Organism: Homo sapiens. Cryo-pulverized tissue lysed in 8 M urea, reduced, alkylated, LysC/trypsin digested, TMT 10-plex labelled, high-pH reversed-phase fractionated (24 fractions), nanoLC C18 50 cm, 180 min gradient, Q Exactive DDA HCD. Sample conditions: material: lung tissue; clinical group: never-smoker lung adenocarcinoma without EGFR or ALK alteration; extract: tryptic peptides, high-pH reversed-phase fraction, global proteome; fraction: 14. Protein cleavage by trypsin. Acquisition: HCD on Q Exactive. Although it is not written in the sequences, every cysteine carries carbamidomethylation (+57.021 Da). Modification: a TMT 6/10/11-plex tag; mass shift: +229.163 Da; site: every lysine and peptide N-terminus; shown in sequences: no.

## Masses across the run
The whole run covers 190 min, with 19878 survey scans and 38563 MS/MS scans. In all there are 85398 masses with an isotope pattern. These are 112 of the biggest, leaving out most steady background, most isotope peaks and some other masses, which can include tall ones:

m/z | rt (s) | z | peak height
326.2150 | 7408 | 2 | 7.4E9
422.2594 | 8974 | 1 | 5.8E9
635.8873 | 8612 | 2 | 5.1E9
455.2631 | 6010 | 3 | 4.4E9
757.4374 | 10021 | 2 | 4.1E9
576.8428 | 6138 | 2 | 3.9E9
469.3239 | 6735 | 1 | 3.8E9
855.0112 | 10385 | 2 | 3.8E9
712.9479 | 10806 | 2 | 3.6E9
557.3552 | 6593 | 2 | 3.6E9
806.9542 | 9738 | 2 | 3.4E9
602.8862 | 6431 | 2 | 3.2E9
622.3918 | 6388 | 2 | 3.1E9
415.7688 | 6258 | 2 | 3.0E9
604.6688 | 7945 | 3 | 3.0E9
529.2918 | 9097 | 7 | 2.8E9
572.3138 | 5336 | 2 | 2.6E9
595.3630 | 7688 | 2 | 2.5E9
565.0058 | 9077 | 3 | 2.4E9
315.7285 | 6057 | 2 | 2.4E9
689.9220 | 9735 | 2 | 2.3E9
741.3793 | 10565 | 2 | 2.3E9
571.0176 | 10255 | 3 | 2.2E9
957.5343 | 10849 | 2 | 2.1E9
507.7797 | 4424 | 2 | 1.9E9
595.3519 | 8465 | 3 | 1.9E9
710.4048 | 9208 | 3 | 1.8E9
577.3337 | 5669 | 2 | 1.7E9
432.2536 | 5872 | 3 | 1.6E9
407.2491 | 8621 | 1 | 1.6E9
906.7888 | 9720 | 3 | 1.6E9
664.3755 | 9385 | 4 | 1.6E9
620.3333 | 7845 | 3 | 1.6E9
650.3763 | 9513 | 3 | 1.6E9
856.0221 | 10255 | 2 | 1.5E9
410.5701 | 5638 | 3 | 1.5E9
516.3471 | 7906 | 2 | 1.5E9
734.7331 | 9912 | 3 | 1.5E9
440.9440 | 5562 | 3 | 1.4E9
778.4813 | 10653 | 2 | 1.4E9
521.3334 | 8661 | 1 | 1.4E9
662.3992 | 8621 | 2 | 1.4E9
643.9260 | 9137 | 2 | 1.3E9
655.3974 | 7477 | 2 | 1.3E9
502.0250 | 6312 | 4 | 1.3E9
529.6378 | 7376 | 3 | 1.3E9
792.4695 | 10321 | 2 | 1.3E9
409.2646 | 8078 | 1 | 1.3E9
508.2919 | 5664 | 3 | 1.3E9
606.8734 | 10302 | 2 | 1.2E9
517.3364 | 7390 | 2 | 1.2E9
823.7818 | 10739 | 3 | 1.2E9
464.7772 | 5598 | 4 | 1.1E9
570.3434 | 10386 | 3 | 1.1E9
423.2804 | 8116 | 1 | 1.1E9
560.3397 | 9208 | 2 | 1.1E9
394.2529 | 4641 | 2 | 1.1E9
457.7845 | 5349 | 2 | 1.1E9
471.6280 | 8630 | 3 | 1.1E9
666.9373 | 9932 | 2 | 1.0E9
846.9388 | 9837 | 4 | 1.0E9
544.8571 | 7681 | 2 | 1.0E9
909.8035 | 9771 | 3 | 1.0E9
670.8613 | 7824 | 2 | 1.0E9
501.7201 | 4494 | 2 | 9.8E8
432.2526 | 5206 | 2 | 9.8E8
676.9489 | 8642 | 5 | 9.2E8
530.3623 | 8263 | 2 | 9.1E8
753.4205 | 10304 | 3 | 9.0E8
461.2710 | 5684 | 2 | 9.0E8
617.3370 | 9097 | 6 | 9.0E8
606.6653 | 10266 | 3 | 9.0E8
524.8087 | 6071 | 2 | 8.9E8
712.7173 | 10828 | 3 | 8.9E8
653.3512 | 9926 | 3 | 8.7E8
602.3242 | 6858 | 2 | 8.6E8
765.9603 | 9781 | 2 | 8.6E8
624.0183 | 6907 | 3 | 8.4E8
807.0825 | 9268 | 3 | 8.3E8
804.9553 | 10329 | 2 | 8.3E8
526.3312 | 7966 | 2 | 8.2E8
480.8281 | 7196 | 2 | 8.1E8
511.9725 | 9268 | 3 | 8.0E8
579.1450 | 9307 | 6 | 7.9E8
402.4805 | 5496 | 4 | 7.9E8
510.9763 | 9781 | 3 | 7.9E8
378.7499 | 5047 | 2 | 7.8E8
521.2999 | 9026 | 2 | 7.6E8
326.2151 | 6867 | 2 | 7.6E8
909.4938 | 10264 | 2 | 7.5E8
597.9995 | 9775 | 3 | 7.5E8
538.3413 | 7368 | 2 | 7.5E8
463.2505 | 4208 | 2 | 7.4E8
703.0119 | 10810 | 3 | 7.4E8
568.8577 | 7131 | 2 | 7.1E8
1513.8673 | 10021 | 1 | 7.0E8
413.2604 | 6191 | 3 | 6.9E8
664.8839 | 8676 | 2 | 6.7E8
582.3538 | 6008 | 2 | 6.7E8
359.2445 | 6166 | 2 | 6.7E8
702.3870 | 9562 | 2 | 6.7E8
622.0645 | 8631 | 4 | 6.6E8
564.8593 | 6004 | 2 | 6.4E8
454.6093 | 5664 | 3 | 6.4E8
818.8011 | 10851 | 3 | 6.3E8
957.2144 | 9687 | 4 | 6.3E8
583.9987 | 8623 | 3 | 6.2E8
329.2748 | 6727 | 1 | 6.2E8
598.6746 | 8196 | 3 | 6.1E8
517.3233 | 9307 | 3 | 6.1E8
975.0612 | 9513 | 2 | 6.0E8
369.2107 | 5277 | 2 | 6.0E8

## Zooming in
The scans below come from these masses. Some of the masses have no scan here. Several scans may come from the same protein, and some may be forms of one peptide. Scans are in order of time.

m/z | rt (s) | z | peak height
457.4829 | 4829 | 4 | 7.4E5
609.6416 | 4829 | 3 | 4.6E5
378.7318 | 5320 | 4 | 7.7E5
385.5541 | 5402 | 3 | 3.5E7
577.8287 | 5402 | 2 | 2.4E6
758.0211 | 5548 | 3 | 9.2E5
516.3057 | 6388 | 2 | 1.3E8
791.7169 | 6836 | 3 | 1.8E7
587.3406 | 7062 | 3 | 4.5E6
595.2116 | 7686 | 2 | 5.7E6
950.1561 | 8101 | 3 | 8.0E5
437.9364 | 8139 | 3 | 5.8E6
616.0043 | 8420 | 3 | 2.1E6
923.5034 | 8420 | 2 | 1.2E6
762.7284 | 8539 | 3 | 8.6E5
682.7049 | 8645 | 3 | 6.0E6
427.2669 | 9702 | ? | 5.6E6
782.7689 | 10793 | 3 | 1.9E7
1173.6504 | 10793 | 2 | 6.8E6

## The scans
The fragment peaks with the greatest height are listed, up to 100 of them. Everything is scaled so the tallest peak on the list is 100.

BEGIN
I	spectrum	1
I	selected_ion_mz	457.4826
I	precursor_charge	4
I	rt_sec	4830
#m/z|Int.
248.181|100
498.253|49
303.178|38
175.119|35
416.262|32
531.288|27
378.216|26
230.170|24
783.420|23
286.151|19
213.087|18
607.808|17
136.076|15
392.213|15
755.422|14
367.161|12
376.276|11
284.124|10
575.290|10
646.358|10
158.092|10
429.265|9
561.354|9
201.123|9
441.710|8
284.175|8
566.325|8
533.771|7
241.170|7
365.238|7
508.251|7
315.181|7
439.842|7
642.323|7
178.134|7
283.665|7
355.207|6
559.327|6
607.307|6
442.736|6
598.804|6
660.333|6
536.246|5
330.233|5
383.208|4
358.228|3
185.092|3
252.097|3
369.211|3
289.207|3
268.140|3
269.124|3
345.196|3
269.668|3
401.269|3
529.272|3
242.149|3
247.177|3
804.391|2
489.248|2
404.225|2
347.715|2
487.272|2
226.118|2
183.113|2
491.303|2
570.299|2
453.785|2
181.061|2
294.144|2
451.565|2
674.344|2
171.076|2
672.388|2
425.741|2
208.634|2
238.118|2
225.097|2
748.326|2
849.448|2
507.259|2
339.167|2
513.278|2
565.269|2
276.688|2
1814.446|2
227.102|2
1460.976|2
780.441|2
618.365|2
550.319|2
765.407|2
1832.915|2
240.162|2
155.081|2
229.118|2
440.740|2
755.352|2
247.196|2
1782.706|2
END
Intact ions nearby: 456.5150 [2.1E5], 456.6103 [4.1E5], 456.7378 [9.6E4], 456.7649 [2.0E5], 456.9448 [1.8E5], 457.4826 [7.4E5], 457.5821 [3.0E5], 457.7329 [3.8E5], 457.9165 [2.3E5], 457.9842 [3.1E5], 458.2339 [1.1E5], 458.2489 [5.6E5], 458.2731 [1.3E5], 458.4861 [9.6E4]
Identified fragments: 158.092 = y1-NH3 | 175.119 = y1 | 208.634 = y3++ | 230.170 = whole tag | 284.124 = int PDA | 286.151 = y2-NH3 | 303.178 = y2 | 383.208 = b5-H2O++ | 392.213 = b5++ | 416.262 = y3 | 440.740 = b6++ | 489.248 = b7-H2O++ | 498.253 = b7++ | 513.278 = y4-H2O | 531.288 = y4 | 533.771 = b8++ | 559.327 = b3 | 575.290 = b9-H2O++ | 618.365 = a4 | 642.323 = y5-H2O | 646.358 = b4 | 660.333 = y5 | 755.422 = a5 | 765.407 = b5-H2O | 783.420 = b5
Best hit: LSESHPDATEDLQR [very strong]

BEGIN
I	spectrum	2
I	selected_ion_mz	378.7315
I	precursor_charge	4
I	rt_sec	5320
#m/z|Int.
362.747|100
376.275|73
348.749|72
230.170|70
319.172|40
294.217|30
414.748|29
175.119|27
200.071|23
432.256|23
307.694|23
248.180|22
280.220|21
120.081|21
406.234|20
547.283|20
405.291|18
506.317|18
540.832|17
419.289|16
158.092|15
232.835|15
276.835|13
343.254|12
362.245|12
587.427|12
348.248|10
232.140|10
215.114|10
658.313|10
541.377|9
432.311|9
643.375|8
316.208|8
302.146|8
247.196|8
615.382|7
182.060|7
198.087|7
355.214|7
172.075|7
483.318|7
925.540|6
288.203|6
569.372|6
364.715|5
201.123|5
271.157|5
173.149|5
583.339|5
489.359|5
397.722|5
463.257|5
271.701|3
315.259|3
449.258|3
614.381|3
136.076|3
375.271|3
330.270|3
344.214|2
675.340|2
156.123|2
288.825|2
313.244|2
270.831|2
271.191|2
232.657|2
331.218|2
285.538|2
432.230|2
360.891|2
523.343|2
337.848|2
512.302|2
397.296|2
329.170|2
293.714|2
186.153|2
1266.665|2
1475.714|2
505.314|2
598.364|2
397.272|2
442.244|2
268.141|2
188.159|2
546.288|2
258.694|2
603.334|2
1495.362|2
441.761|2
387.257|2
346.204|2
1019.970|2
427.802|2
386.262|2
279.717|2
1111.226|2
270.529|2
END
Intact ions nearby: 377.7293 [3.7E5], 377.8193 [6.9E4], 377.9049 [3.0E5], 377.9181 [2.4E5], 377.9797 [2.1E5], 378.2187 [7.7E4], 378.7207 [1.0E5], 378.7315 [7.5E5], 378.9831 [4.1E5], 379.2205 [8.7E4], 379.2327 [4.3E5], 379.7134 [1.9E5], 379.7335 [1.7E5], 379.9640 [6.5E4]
Identified fragments: 158.092 = y1-NH3 | 175.119 = y1 | 215.114 = y2-NH3 | 230.170 = whole tag | 232.140 = y2 | 294.217 = b1++ | 302.146 = y3-NH3 | 319.172 = y3 | 329.170 = y6-H2O++ | 360.891 = b5+++ | 362.747 = b2++ | 419.289 = b3++ | 432.256 = y4 | 483.318 = b4++ | 540.832 = b5++ | 547.283 = y5 | 587.427 = b1 | 658.313 = y6-NH3 | 675.340 = y6
Best hit: KHLQDLSGR [very strong]

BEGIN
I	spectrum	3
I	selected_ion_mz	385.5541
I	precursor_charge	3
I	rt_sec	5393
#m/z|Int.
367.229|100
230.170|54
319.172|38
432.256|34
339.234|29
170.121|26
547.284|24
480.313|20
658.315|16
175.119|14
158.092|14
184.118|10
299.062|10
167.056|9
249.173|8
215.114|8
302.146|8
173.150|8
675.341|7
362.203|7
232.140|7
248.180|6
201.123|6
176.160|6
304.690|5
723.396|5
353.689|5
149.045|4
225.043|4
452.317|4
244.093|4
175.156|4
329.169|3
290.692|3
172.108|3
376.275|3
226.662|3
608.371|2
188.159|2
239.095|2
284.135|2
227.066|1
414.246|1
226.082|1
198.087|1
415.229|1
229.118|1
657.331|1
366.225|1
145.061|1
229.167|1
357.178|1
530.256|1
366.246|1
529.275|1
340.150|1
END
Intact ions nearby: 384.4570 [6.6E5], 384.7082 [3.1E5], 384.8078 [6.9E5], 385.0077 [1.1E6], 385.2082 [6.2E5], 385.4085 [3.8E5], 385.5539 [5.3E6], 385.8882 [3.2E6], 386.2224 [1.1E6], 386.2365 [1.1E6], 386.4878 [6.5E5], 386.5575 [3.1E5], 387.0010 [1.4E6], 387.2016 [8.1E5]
Compared with scan 2, this peptide measures about 357.26 Da lighter. Shared peaks include that scan's y1, y2, y3, y4, y5 and y6. Moved by the same mass, divided by the ion's charge: that scan's b2++ to 184.118 (b1++ here), b4++ to 304.690 (b3++ here), b5++ to 362.203 (b4++ here).
Identified fragments: 145.061 = int SG | 158.092 = y1-NH3 | 175.119 = y1 | 184.118 = b1++ | 201.123 = int LS | 215.114 = y2-NH3 | 229.118 = int DL | 230.170 = whole tag | 232.140 = y2 | 244.093 = int QD | 302.146 = y3-NH3 | 304.690 = b3++ | 319.172 = y3 | 329.169 = y6-H2O++ | 339.234 = a1 | 353.689 = b4-NH3++ | 357.178 = int LQD | 362.203 = b4++ | 367.229 = b1 | 414.246 = y4-H2O | 415.229 = y4-NH3 | 432.256 = y4 | 452.317 = a2 | 480.313 = b2 | 529.275 = y5-H2O | 530.256 = y5-NH3 | 547.284 = y5 | 608.371 = b3 | 657.331 = y6-H2O | 658.315 = y6-NH3 | 675.341 = y6 | 723.396 = b4
Best hit: HLQDLSGR [very strong]

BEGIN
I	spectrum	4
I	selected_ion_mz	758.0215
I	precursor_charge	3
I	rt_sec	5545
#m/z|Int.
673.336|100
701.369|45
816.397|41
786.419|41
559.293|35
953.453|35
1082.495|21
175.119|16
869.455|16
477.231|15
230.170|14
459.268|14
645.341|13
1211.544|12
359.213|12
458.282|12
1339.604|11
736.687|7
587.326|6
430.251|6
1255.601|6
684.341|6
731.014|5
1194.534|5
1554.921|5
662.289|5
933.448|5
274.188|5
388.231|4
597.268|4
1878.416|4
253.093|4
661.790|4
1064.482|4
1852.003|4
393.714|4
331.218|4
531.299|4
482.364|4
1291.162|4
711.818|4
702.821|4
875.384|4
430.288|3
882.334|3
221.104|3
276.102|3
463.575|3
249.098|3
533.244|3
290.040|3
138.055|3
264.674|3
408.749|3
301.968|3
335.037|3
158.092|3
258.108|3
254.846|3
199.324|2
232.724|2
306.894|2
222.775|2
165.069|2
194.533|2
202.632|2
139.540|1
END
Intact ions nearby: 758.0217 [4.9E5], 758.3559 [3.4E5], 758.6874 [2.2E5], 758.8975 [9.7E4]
Identified fragments: 158.092 = y1-NH3 | 175.119 = y1 | 230.170 = whole tag | 253.093 = int HD | 258.108 = int QE | 274.188 = y2 | 276.102 = int M[Oxidation]Q | 331.218 = a1 | 359.213 = b1 | 388.231 = y3 | 430.251 = b2 | 459.268 = y4 | 477.231 = y8++ | 531.299 = a3 | 533.244 = y9-NH3++ | 559.293 = b3 | 587.326 = y5 | 597.268 = y10-H2O++ | 645.341 = a4 | 661.790 = y11-NH3++ | 662.289 = y11-NH3++ 13C | 673.336 = b4 | 684.341 = y6-NH3 | 701.369 = y6 | 736.687 = precursor-CH4SO+++ | 786.419 = b5 | 816.397 = y7 | 869.455 = b6-CH4SO | 933.448 = b6 | 953.453 = y8 | 1064.482 = y9-H2O | 1082.495 = y9 | 1211.544 = y10 | 1255.601 = b9-CH4SO | 1339.604 = y11
Best hit: EAENLM[Oxidation]QEEHDNQANVR [very strong]

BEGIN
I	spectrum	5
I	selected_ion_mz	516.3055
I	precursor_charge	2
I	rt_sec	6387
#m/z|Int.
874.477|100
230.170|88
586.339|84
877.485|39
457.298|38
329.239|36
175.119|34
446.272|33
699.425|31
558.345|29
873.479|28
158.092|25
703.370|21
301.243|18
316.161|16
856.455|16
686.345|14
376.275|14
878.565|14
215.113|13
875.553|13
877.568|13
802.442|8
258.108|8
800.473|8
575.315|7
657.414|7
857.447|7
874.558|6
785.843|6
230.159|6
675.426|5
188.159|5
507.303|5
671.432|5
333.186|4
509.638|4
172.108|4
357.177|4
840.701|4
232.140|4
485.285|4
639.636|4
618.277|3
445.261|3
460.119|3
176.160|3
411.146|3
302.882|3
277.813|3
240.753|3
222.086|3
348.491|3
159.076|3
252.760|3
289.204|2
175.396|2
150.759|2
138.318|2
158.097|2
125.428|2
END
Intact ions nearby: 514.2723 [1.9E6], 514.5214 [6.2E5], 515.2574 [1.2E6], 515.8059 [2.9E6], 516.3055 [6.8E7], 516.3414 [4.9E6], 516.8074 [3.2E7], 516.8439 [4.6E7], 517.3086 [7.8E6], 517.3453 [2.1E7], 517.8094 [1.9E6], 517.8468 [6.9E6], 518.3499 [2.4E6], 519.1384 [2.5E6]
Identified fragments: 158.092 = y1-NH3 | 159.076 = int TG | 175.119 = y1 | 215.113 = y2-NH3 | 230.170 = whole tag | 232.140 = y2 | 258.108 = int QE | 301.243 = a1 | 316.161 = y3-NH3 | 329.239 = b1 | 333.186 = y3 | 446.272 = y4 | 457.298 = b2 | 507.303 = precursor-H2O++ | 558.345 = a3 | 575.315 = y5 | 586.339 = b3 | 671.432 = a4 | 686.345 = y6-NH3 | 699.425 = b4 | 703.370 = y6 | 800.473 = b5
Best hit: VQELTGR [very strong]

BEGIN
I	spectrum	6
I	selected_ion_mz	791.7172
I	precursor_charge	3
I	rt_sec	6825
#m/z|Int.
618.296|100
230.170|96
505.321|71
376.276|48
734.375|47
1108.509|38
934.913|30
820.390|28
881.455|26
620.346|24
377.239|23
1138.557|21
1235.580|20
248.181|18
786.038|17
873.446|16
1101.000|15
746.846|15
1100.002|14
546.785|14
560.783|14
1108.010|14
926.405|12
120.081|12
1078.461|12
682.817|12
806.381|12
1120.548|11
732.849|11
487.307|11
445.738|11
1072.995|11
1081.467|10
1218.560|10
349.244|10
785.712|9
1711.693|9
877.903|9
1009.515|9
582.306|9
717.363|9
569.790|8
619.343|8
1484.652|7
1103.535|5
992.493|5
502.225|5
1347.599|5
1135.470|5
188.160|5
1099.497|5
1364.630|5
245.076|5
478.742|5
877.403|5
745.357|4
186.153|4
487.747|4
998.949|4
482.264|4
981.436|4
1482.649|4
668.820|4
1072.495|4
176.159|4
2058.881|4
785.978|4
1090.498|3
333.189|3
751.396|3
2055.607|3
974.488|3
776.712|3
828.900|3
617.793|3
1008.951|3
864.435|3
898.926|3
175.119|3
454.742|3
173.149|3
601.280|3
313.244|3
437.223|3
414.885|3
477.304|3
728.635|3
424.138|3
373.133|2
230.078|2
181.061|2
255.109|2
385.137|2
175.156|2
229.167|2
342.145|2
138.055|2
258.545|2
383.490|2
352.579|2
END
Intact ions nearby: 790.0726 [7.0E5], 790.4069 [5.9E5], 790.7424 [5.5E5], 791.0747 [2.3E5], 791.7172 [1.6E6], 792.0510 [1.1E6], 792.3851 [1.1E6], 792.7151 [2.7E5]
Identified fragments: 120.081 = imm. F | 230.078 = int ND | 230.170 = whole tag | 245.076 = int ED | 349.244 = a1 | 373.133 = int DEQ | 376.276 = y1 | 377.239 = b1 | 437.223 = b5-NH3++ | 445.738 = b5++ | 477.304 = a2 | 487.307 = y2-H2O | 487.747 = b6-NH3++ | 502.225 = int DRTE | 505.321 = y2 | 560.783 = b7++ | 618.296 = b8++ | 619.343 = b3 | 620.346 = y3 | 682.817 = b9++ | 717.363 = y4-NH3 | 734.375 = b4 | 746.846 = b10++ | 785.712 = precursor-H2O+++ | 786.038 = precursor-NH3+++ | 864.435 = y5-NH3 | 873.446 = b5-NH3 | 877.403 = b12++ | 877.903 = y12++ | 881.455 = y5 | 926.405 = b13-NH3++ | 934.913 = b13++ | 974.488 = b6-NH3 | 992.493 = y6-NH3 | 998.949 = y14++ | 1009.515 = y6 | 1103.535 = b7-NH3 | 1120.548 = b7 | 1138.557 = y7 | 1218.560 = b8-NH3 | 1235.580 = b8 | 1347.599 = b9-NH3 | 1364.630 = b9
Best hit: FQNDRTEDEQFNDEK [very strong]

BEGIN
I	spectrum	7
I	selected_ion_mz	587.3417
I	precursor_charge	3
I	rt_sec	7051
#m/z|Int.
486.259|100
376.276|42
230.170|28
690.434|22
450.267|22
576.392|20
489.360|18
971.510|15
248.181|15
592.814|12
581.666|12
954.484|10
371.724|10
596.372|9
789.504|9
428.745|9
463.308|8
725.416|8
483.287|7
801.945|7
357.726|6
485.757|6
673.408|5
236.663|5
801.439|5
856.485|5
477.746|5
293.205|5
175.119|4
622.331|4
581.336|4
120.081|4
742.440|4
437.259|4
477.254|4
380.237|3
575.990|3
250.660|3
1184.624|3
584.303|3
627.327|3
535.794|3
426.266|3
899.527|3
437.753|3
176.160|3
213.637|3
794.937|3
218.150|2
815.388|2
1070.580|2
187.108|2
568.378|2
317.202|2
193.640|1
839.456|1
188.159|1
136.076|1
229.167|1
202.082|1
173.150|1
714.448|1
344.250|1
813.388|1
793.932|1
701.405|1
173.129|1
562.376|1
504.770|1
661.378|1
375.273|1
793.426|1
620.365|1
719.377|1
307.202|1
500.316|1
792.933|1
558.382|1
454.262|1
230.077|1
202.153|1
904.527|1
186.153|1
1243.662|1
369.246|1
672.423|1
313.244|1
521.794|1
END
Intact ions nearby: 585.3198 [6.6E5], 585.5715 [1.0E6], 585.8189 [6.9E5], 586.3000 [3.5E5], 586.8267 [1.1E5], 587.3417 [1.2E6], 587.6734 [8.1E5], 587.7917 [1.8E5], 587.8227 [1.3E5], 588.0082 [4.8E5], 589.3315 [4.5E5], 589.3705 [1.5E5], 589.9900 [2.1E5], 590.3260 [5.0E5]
Identified fragments: 193.640 = b1++ | 202.082 = int NS | 230.077 = int ND | 230.170 = whole tag | 250.660 = b2++ | 307.202 = b3++ | 371.724 = b4++ | 376.276 = y1 | 428.745 = b5++ | 477.254 = b6-H2O++ | 477.746 = b6-NH3++ | 483.287 = b2-NH3 | 486.259 = b6++ | 489.360 = y2 | 500.316 = b2 | 535.794 = b7++ | 558.382 = y3-H2O | 576.392 = y3 | 581.336 = precursor-H2O+++ | 581.666 = precursor-NH3+++ | 584.303 = b8-NH3++ | 592.814 = b8++ | 596.372 = b3-NH3 | 627.327 = b9-H2O++ | 672.423 = y4-H2O | 673.408 = y4-NH3 | 690.434 = y4 | 714.448 = a4 | 725.416 = b4-NH3 | 742.440 = b4 | 789.504 = y5 | 839.456 = b5-NH3 | 856.485 = b5 | 904.527 = y6 | 954.484 = b6-NH3 | 971.510 = b6 | 1070.580 = b7 | 1184.624 = b8 | 1243.662 = y9-NH3
Best hit: RNLENDVNSLK [very strong]

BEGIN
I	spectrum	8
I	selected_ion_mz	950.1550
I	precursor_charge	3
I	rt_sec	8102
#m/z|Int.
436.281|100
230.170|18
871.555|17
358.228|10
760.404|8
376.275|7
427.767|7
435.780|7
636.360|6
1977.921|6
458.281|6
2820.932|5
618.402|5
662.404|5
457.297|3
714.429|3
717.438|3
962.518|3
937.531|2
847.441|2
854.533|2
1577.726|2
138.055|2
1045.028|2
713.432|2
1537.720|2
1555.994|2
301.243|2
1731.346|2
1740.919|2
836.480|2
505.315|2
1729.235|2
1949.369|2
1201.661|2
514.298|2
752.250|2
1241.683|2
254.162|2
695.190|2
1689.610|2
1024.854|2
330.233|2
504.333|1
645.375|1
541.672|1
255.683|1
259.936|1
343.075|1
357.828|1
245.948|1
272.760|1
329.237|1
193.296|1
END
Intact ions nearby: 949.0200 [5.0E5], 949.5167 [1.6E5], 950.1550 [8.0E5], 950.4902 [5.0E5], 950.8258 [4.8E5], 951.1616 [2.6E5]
Identified fragments: 230.170 = whole tag | 254.162 = int PR | 330.233 = a1 | 358.228 = b1 | 376.275 = y1 | 427.767 = y5-NH3++ | 436.281 = y5++ | 457.297 = b2 | 505.315 = y2 | 618.402 = y3 | 636.360 = y9++ | 645.375 = b4 | 760.404 = b5 | 847.441 = b6 | 854.533 = y5-NH3 | 871.555 = y5 | 1045.028 = y17++ | 1977.921 = b17
Best hit: QVTSN[Deamidated]SLSGTQEDGLDDPRLEK [strong]

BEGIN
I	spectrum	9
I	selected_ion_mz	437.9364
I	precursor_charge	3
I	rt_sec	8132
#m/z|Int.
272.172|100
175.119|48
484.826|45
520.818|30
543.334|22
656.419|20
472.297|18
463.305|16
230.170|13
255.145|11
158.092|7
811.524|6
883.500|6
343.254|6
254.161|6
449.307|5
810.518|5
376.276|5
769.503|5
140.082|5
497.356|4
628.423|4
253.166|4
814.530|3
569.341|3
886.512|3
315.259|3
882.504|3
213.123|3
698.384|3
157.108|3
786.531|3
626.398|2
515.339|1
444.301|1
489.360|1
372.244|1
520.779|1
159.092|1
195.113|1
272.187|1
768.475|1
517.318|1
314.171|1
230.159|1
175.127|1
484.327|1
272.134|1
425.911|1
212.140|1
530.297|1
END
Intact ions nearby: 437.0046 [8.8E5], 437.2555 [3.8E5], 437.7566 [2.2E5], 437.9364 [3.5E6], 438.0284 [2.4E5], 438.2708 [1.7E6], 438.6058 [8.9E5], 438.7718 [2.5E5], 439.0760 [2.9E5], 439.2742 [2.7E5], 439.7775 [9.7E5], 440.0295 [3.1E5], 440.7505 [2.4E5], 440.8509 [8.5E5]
Identified fragments: 157.108 = y1-H2O | 158.092 = y1-NH3 | 175.119 = y1 | 230.170 = whole tag | 254.161 = y2-H2O | 255.145 = y2-NH3 | 272.134 = int RD | 272.172 = y2 | 314.171 = int EAL | 315.259 = a1 | 343.254 = b1 | 444.301 = a2 | 463.305 = b6++ | 472.297 = b2 | 515.339 = a3 | 520.818 = b7++ | 543.334 = b3 | 569.341 = b8++ | 628.423 = a4 | 656.419 = b4 | 769.503 = b5
Best hit: LEALIRDPR [very strong]

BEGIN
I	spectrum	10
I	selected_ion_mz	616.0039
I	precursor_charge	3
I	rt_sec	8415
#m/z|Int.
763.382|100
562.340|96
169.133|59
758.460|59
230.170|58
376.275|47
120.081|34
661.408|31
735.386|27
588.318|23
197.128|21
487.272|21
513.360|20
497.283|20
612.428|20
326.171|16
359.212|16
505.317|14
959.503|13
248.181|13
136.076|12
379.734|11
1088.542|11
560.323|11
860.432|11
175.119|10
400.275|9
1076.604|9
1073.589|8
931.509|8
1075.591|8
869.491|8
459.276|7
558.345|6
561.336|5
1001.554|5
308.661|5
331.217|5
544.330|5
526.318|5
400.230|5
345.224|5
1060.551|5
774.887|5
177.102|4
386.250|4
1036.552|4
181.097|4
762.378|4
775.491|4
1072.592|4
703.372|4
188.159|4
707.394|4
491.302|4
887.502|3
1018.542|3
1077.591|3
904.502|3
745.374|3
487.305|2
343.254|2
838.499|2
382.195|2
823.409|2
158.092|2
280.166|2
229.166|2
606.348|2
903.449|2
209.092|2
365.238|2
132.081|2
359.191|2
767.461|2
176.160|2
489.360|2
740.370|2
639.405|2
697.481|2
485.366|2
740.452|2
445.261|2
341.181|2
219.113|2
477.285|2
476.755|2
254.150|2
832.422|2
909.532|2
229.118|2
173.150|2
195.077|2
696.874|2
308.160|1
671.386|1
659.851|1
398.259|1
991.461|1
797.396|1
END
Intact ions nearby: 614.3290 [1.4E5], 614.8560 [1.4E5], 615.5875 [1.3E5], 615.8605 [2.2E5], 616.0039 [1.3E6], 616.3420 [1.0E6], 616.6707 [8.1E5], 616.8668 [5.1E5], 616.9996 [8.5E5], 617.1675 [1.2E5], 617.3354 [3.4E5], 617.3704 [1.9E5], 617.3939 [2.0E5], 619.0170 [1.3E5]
Identified fragments: 120.081 = imm. F | 169.133 = int PV-CO | 197.128 = int PV | 229.118 = int VE | 230.170 = whole tag | 254.150 = int PVG | 308.160 = int PVE-H2O | 326.171 = int PVE | 331.217 = a1 | 359.212 = b1 | 376.275 = y1 | 379.734 = y5++ | 459.276 = a2 | 487.272 = b2 | 487.305 = y2-H2O | 505.317 = y2 | 544.330 = y3-H2O | 562.340 = y3 | 588.318 = a3 | 661.408 = y4 | 735.386 = a4 | 740.452 = y5-H2O | 745.374 = b4-H2O | 758.460 = y5 | 763.382 = b4 | 860.432 = b5 | 869.491 = y6-H2O | 887.502 = y6 | 931.509 = a6 | 959.503 = b6 | 1060.551 = a7 | 1088.542 = b7
Best hit: EQEFPVEPVGEK [very strong]

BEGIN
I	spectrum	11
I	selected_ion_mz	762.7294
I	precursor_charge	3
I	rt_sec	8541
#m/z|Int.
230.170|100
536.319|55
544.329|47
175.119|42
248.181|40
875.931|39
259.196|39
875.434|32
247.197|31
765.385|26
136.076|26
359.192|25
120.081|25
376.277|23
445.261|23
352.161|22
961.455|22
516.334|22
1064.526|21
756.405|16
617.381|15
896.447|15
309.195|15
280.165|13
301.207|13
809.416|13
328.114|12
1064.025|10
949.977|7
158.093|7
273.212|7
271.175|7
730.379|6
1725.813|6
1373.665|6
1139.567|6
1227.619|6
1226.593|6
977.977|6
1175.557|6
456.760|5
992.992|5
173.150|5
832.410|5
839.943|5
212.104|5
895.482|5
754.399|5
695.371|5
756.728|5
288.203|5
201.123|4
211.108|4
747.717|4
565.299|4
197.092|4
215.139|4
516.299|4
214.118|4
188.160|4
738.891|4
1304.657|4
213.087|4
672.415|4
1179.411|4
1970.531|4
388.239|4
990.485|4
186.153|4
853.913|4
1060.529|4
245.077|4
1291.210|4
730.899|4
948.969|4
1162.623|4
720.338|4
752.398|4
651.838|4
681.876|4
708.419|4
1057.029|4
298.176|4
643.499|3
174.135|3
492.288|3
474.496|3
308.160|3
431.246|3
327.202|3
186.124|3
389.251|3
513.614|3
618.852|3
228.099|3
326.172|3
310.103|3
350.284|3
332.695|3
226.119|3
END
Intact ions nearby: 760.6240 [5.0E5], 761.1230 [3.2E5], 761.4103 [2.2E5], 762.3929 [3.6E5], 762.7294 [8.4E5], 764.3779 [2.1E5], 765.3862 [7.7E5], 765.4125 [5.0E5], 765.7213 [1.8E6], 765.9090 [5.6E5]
Identified fragments: no ion series assigned
Best hit: no reliable match

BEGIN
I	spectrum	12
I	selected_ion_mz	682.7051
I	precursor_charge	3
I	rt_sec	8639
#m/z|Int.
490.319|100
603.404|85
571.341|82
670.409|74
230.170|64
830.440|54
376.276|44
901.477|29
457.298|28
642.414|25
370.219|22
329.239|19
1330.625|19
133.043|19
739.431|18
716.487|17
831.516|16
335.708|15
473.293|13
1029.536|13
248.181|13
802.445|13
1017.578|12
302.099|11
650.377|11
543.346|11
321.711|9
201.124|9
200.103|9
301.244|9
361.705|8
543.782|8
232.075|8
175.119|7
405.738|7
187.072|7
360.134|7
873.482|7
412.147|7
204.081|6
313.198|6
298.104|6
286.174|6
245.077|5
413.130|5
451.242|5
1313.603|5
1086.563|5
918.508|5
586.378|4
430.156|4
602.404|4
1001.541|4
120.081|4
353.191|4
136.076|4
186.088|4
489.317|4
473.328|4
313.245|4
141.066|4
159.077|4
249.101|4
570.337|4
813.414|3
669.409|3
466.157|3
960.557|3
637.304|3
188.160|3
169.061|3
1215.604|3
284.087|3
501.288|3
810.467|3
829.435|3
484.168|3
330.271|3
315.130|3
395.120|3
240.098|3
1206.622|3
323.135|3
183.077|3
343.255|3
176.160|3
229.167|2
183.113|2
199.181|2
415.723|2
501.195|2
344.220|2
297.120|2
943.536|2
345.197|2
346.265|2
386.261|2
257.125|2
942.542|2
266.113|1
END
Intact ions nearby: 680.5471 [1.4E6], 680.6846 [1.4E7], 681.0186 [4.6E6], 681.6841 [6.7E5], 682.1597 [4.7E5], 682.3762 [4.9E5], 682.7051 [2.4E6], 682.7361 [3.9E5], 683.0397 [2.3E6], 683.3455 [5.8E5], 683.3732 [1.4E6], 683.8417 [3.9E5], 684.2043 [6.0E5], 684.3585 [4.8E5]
Identified fragments: 133.043 = imm. C(cam) | 159.077 = int GE-CO | 169.061 = int GE-H2O | 186.088 = int QG | 187.072 = int GE | 200.103 = int AQ | 204.081 = int CA-CO | 230.170 = whole tag | 232.075 = int CA | 245.077 = int ED | 257.125 = int AQG | 284.087 = int GED-H2O | 297.120 = int QGE-H2O | 301.244 = a1 | 302.099 = int GED | 315.130 = int QGE | 329.239 = b1 | 360.134 = int CAQ | 376.276 = y1 | 430.156 = int QGED | 457.298 = b2 | 473.293 = y2-NH3 | 490.319 = y2 | 543.346 = a3 | 571.341 = b3 | 586.378 = y3-NH3 | 603.404 = y3 | 642.414 = a4 | 670.409 = b4 | 716.487 = y4 | 802.445 = a5 | 813.414 = b5-NH3 | 830.440 = b5 | 831.516 = y5 | 873.482 = a6 | 901.477 = b6 | 942.542 = y6-H2O | 943.536 = y6-NH3 | 960.557 = y6 | 1001.541 = a7 | 1017.578 = y7 | 1029.536 = b7 | 1086.563 = b8 | 1215.604 = b9 | 1313.603 = b10-NH3 | 1330.625 = b10
Best hit: VQNVCAQGEDILNK [very strong]

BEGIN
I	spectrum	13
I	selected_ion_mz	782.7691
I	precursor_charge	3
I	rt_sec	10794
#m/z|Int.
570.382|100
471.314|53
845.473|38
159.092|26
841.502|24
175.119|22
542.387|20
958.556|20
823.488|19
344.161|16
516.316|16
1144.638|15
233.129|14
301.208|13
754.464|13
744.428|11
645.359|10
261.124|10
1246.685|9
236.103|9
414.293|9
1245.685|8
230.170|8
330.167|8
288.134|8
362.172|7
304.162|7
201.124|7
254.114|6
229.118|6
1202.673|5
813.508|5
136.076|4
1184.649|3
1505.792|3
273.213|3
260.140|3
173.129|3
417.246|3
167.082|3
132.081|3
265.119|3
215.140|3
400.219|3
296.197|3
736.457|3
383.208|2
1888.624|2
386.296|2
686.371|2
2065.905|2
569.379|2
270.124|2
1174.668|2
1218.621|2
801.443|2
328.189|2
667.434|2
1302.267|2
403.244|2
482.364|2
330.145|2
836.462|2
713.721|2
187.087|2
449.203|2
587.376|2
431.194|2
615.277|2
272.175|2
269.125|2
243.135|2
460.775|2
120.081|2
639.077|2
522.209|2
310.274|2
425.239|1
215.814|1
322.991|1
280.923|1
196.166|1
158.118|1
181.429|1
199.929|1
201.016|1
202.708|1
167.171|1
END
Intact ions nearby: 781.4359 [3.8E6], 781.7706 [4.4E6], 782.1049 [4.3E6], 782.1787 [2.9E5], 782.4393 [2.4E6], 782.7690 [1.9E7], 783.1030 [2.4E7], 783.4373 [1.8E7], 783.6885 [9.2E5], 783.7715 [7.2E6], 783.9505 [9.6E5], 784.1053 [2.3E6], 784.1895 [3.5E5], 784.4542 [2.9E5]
Identified fragments: 136.076 = imm. Y | 159.092 = imm. W | 173.129 = int TV-CO | 175.119 = y1 | 201.124 = int TV | 215.140 = int LT | 229.118 = int VE | 230.170 = whole tag | 233.129 = int PY-CO | 243.135 = int LE | 260.140 = int TW-CO | 261.124 = int PY | 265.119 = int YT | 270.124 = int TW-H2O | 273.213 = a1 | 288.134 = int TW | 301.208 = b1 | 304.162 = y2 | 328.189 = int VEV | 330.167 = int TVE | 344.161 = int PYT-H2O | 362.172 = int PYT | 386.296 = a2 | 400.219 = y3-NH3 | 414.293 = b2 | 417.246 = y3 | 449.203 = int SPYT | 471.314 = b3 | 516.316 = y4 | 542.387 = a4 | 570.382 = b4 | 645.359 = y5 | 667.434 = b5 | 736.457 = b6-H2O | 744.428 = y6 | 754.464 = b6 | 813.508 = a7 | 823.488 = b7-H2O | 841.502 = b7 | 845.473 = y7 | 958.556 = y8 | 1144.638 = y9 | 1174.668 = a10 | 1184.649 = b10-H2O | 1202.673 = b10 | 1245.685 = y10 | 1246.685 = y10 13C | 1505.792 = y12
Best hit: ALGVPSSPYTWLTVEVLER [very strong]

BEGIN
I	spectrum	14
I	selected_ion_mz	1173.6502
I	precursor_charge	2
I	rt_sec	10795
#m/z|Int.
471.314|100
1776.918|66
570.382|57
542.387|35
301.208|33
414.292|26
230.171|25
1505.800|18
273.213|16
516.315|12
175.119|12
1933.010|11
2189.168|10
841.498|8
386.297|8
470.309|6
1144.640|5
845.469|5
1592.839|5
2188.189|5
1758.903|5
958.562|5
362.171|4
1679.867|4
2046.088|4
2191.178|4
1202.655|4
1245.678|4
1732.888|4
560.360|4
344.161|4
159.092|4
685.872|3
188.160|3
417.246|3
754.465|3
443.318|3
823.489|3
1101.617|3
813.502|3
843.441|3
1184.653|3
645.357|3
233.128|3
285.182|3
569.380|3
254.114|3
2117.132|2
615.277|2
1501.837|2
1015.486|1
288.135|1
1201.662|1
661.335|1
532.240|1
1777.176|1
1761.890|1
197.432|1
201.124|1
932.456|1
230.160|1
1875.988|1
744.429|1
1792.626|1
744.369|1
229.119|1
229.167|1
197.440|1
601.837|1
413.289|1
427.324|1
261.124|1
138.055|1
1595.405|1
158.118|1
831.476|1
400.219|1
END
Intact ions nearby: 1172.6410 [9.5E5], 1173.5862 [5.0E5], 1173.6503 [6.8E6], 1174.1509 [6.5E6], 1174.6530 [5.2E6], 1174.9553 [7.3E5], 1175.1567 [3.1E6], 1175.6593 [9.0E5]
Same neutral mass as scan 13, in a different charge state and at about the same time. The peaks in common include that scan's y4, y5, y6, y7, y8, y9, y10 and y12.
Identified fragments: 159.092 = imm. W | 175.119 = y1 | 201.124 = int TV | 229.119 = int VE | 230.171 = whole tag | 233.128 = int PY-CO | 261.124 = int PY | 273.213 = a1 | 288.135 = int TW | 301.208 = b1 | 344.161 = int PYT-H2O | 362.171 = int PYT | 386.297 = a2 | 400.219 = y3-NH3 | 414.292 = b2 | 417.246 = y3 | 443.318 = a3 | 471.314 = b3 | 516.315 = y4 | 532.240 = int PSSPY | 542.387 = a4 | 570.382 = b4 | 645.357 = y5 | 661.335 = int PYTWL | 744.429 = y6 | 754.465 = b6 | 813.502 = a7 | 823.489 = b7-H2O | 841.498 = b7 | 845.469 = y7 | 958.562 = y8 | 1101.617 = b9 | 1144.640 = y9 | 1184.653 = b10-H2O | 1202.655 = b10 | 1245.678 = y10 | 1501.837 = b12 | 1505.800 = y12 | 1592.839 = y13 | 1679.867 = y14 | 1758.903 = y15-H2O | 1776.918 = y15 | 1875.988 = y16 | 1933.010 = y17 | 2046.088 = y18
Best hit: ALGVPSSPYTWLTVEVLER [very strong]

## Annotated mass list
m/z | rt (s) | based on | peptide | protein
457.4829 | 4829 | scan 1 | LSESHPDATEDLQR | SPTA1
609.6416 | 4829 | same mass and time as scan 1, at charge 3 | LSESHPDATEDLQR | SPTA1
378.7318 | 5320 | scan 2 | KHLQDLSGR | LRPAP1
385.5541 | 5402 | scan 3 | HLQDLSGR | LRPAP1
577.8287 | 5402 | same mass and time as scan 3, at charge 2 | HLQDLSGR | LRPAP1
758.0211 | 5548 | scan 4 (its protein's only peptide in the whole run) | EAENLM[Oxidation]QEEHDNQANVR | IFIT1 (rests on one peptide)
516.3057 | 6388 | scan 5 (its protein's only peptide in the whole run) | VQELTGR | GALE (rests on one peptide)
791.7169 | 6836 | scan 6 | FQNDRTEDEQFNDEK | CAB39
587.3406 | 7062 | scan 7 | RNLENDVNSLK | ROCK2
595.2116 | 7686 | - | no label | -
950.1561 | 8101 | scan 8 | QVTSN[Deamidated]SLSGTQEDGLDDPRLEK | LRPAP1
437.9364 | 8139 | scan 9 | LEALIRDPR | ROCK2
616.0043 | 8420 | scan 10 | EQEFPVEPVGEK | ROCK2
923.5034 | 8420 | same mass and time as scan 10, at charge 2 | EQEFPVEPVGEK | ROCK2
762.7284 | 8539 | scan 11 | no label | -
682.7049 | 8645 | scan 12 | VQNVCAQGEDILNK | SPTA1
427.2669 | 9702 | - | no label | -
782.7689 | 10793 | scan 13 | ALGVPSSPYTWLTVEVLER | SPTA1
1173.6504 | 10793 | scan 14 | ALGVPSSPYTWLTVEVLER | SPTA1

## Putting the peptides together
- Scans 1, 12, 13 and 14: 3 peptides of Spectrin alpha chain, erythrocytic 1 (SPTA1, P02549). These scans cover residues 1249-1262, 1875-1888 and 2111-2129 of its 2419 residues.
- Scans 2, 3 and 8: 3 peptides of Alpha-2-macroglobulin receptor-associated protein (LRPAP1, P30533). These scans cover residues 132-153 and 340-348 of its 357 residues.
- Scans 7, 9 and 10: 3 peptides of Rho-associated protein kinase 2 (ROCK2, O75116). These scans cover residues 30-38, 527-537 and 1241-1252 of its 1388 residues.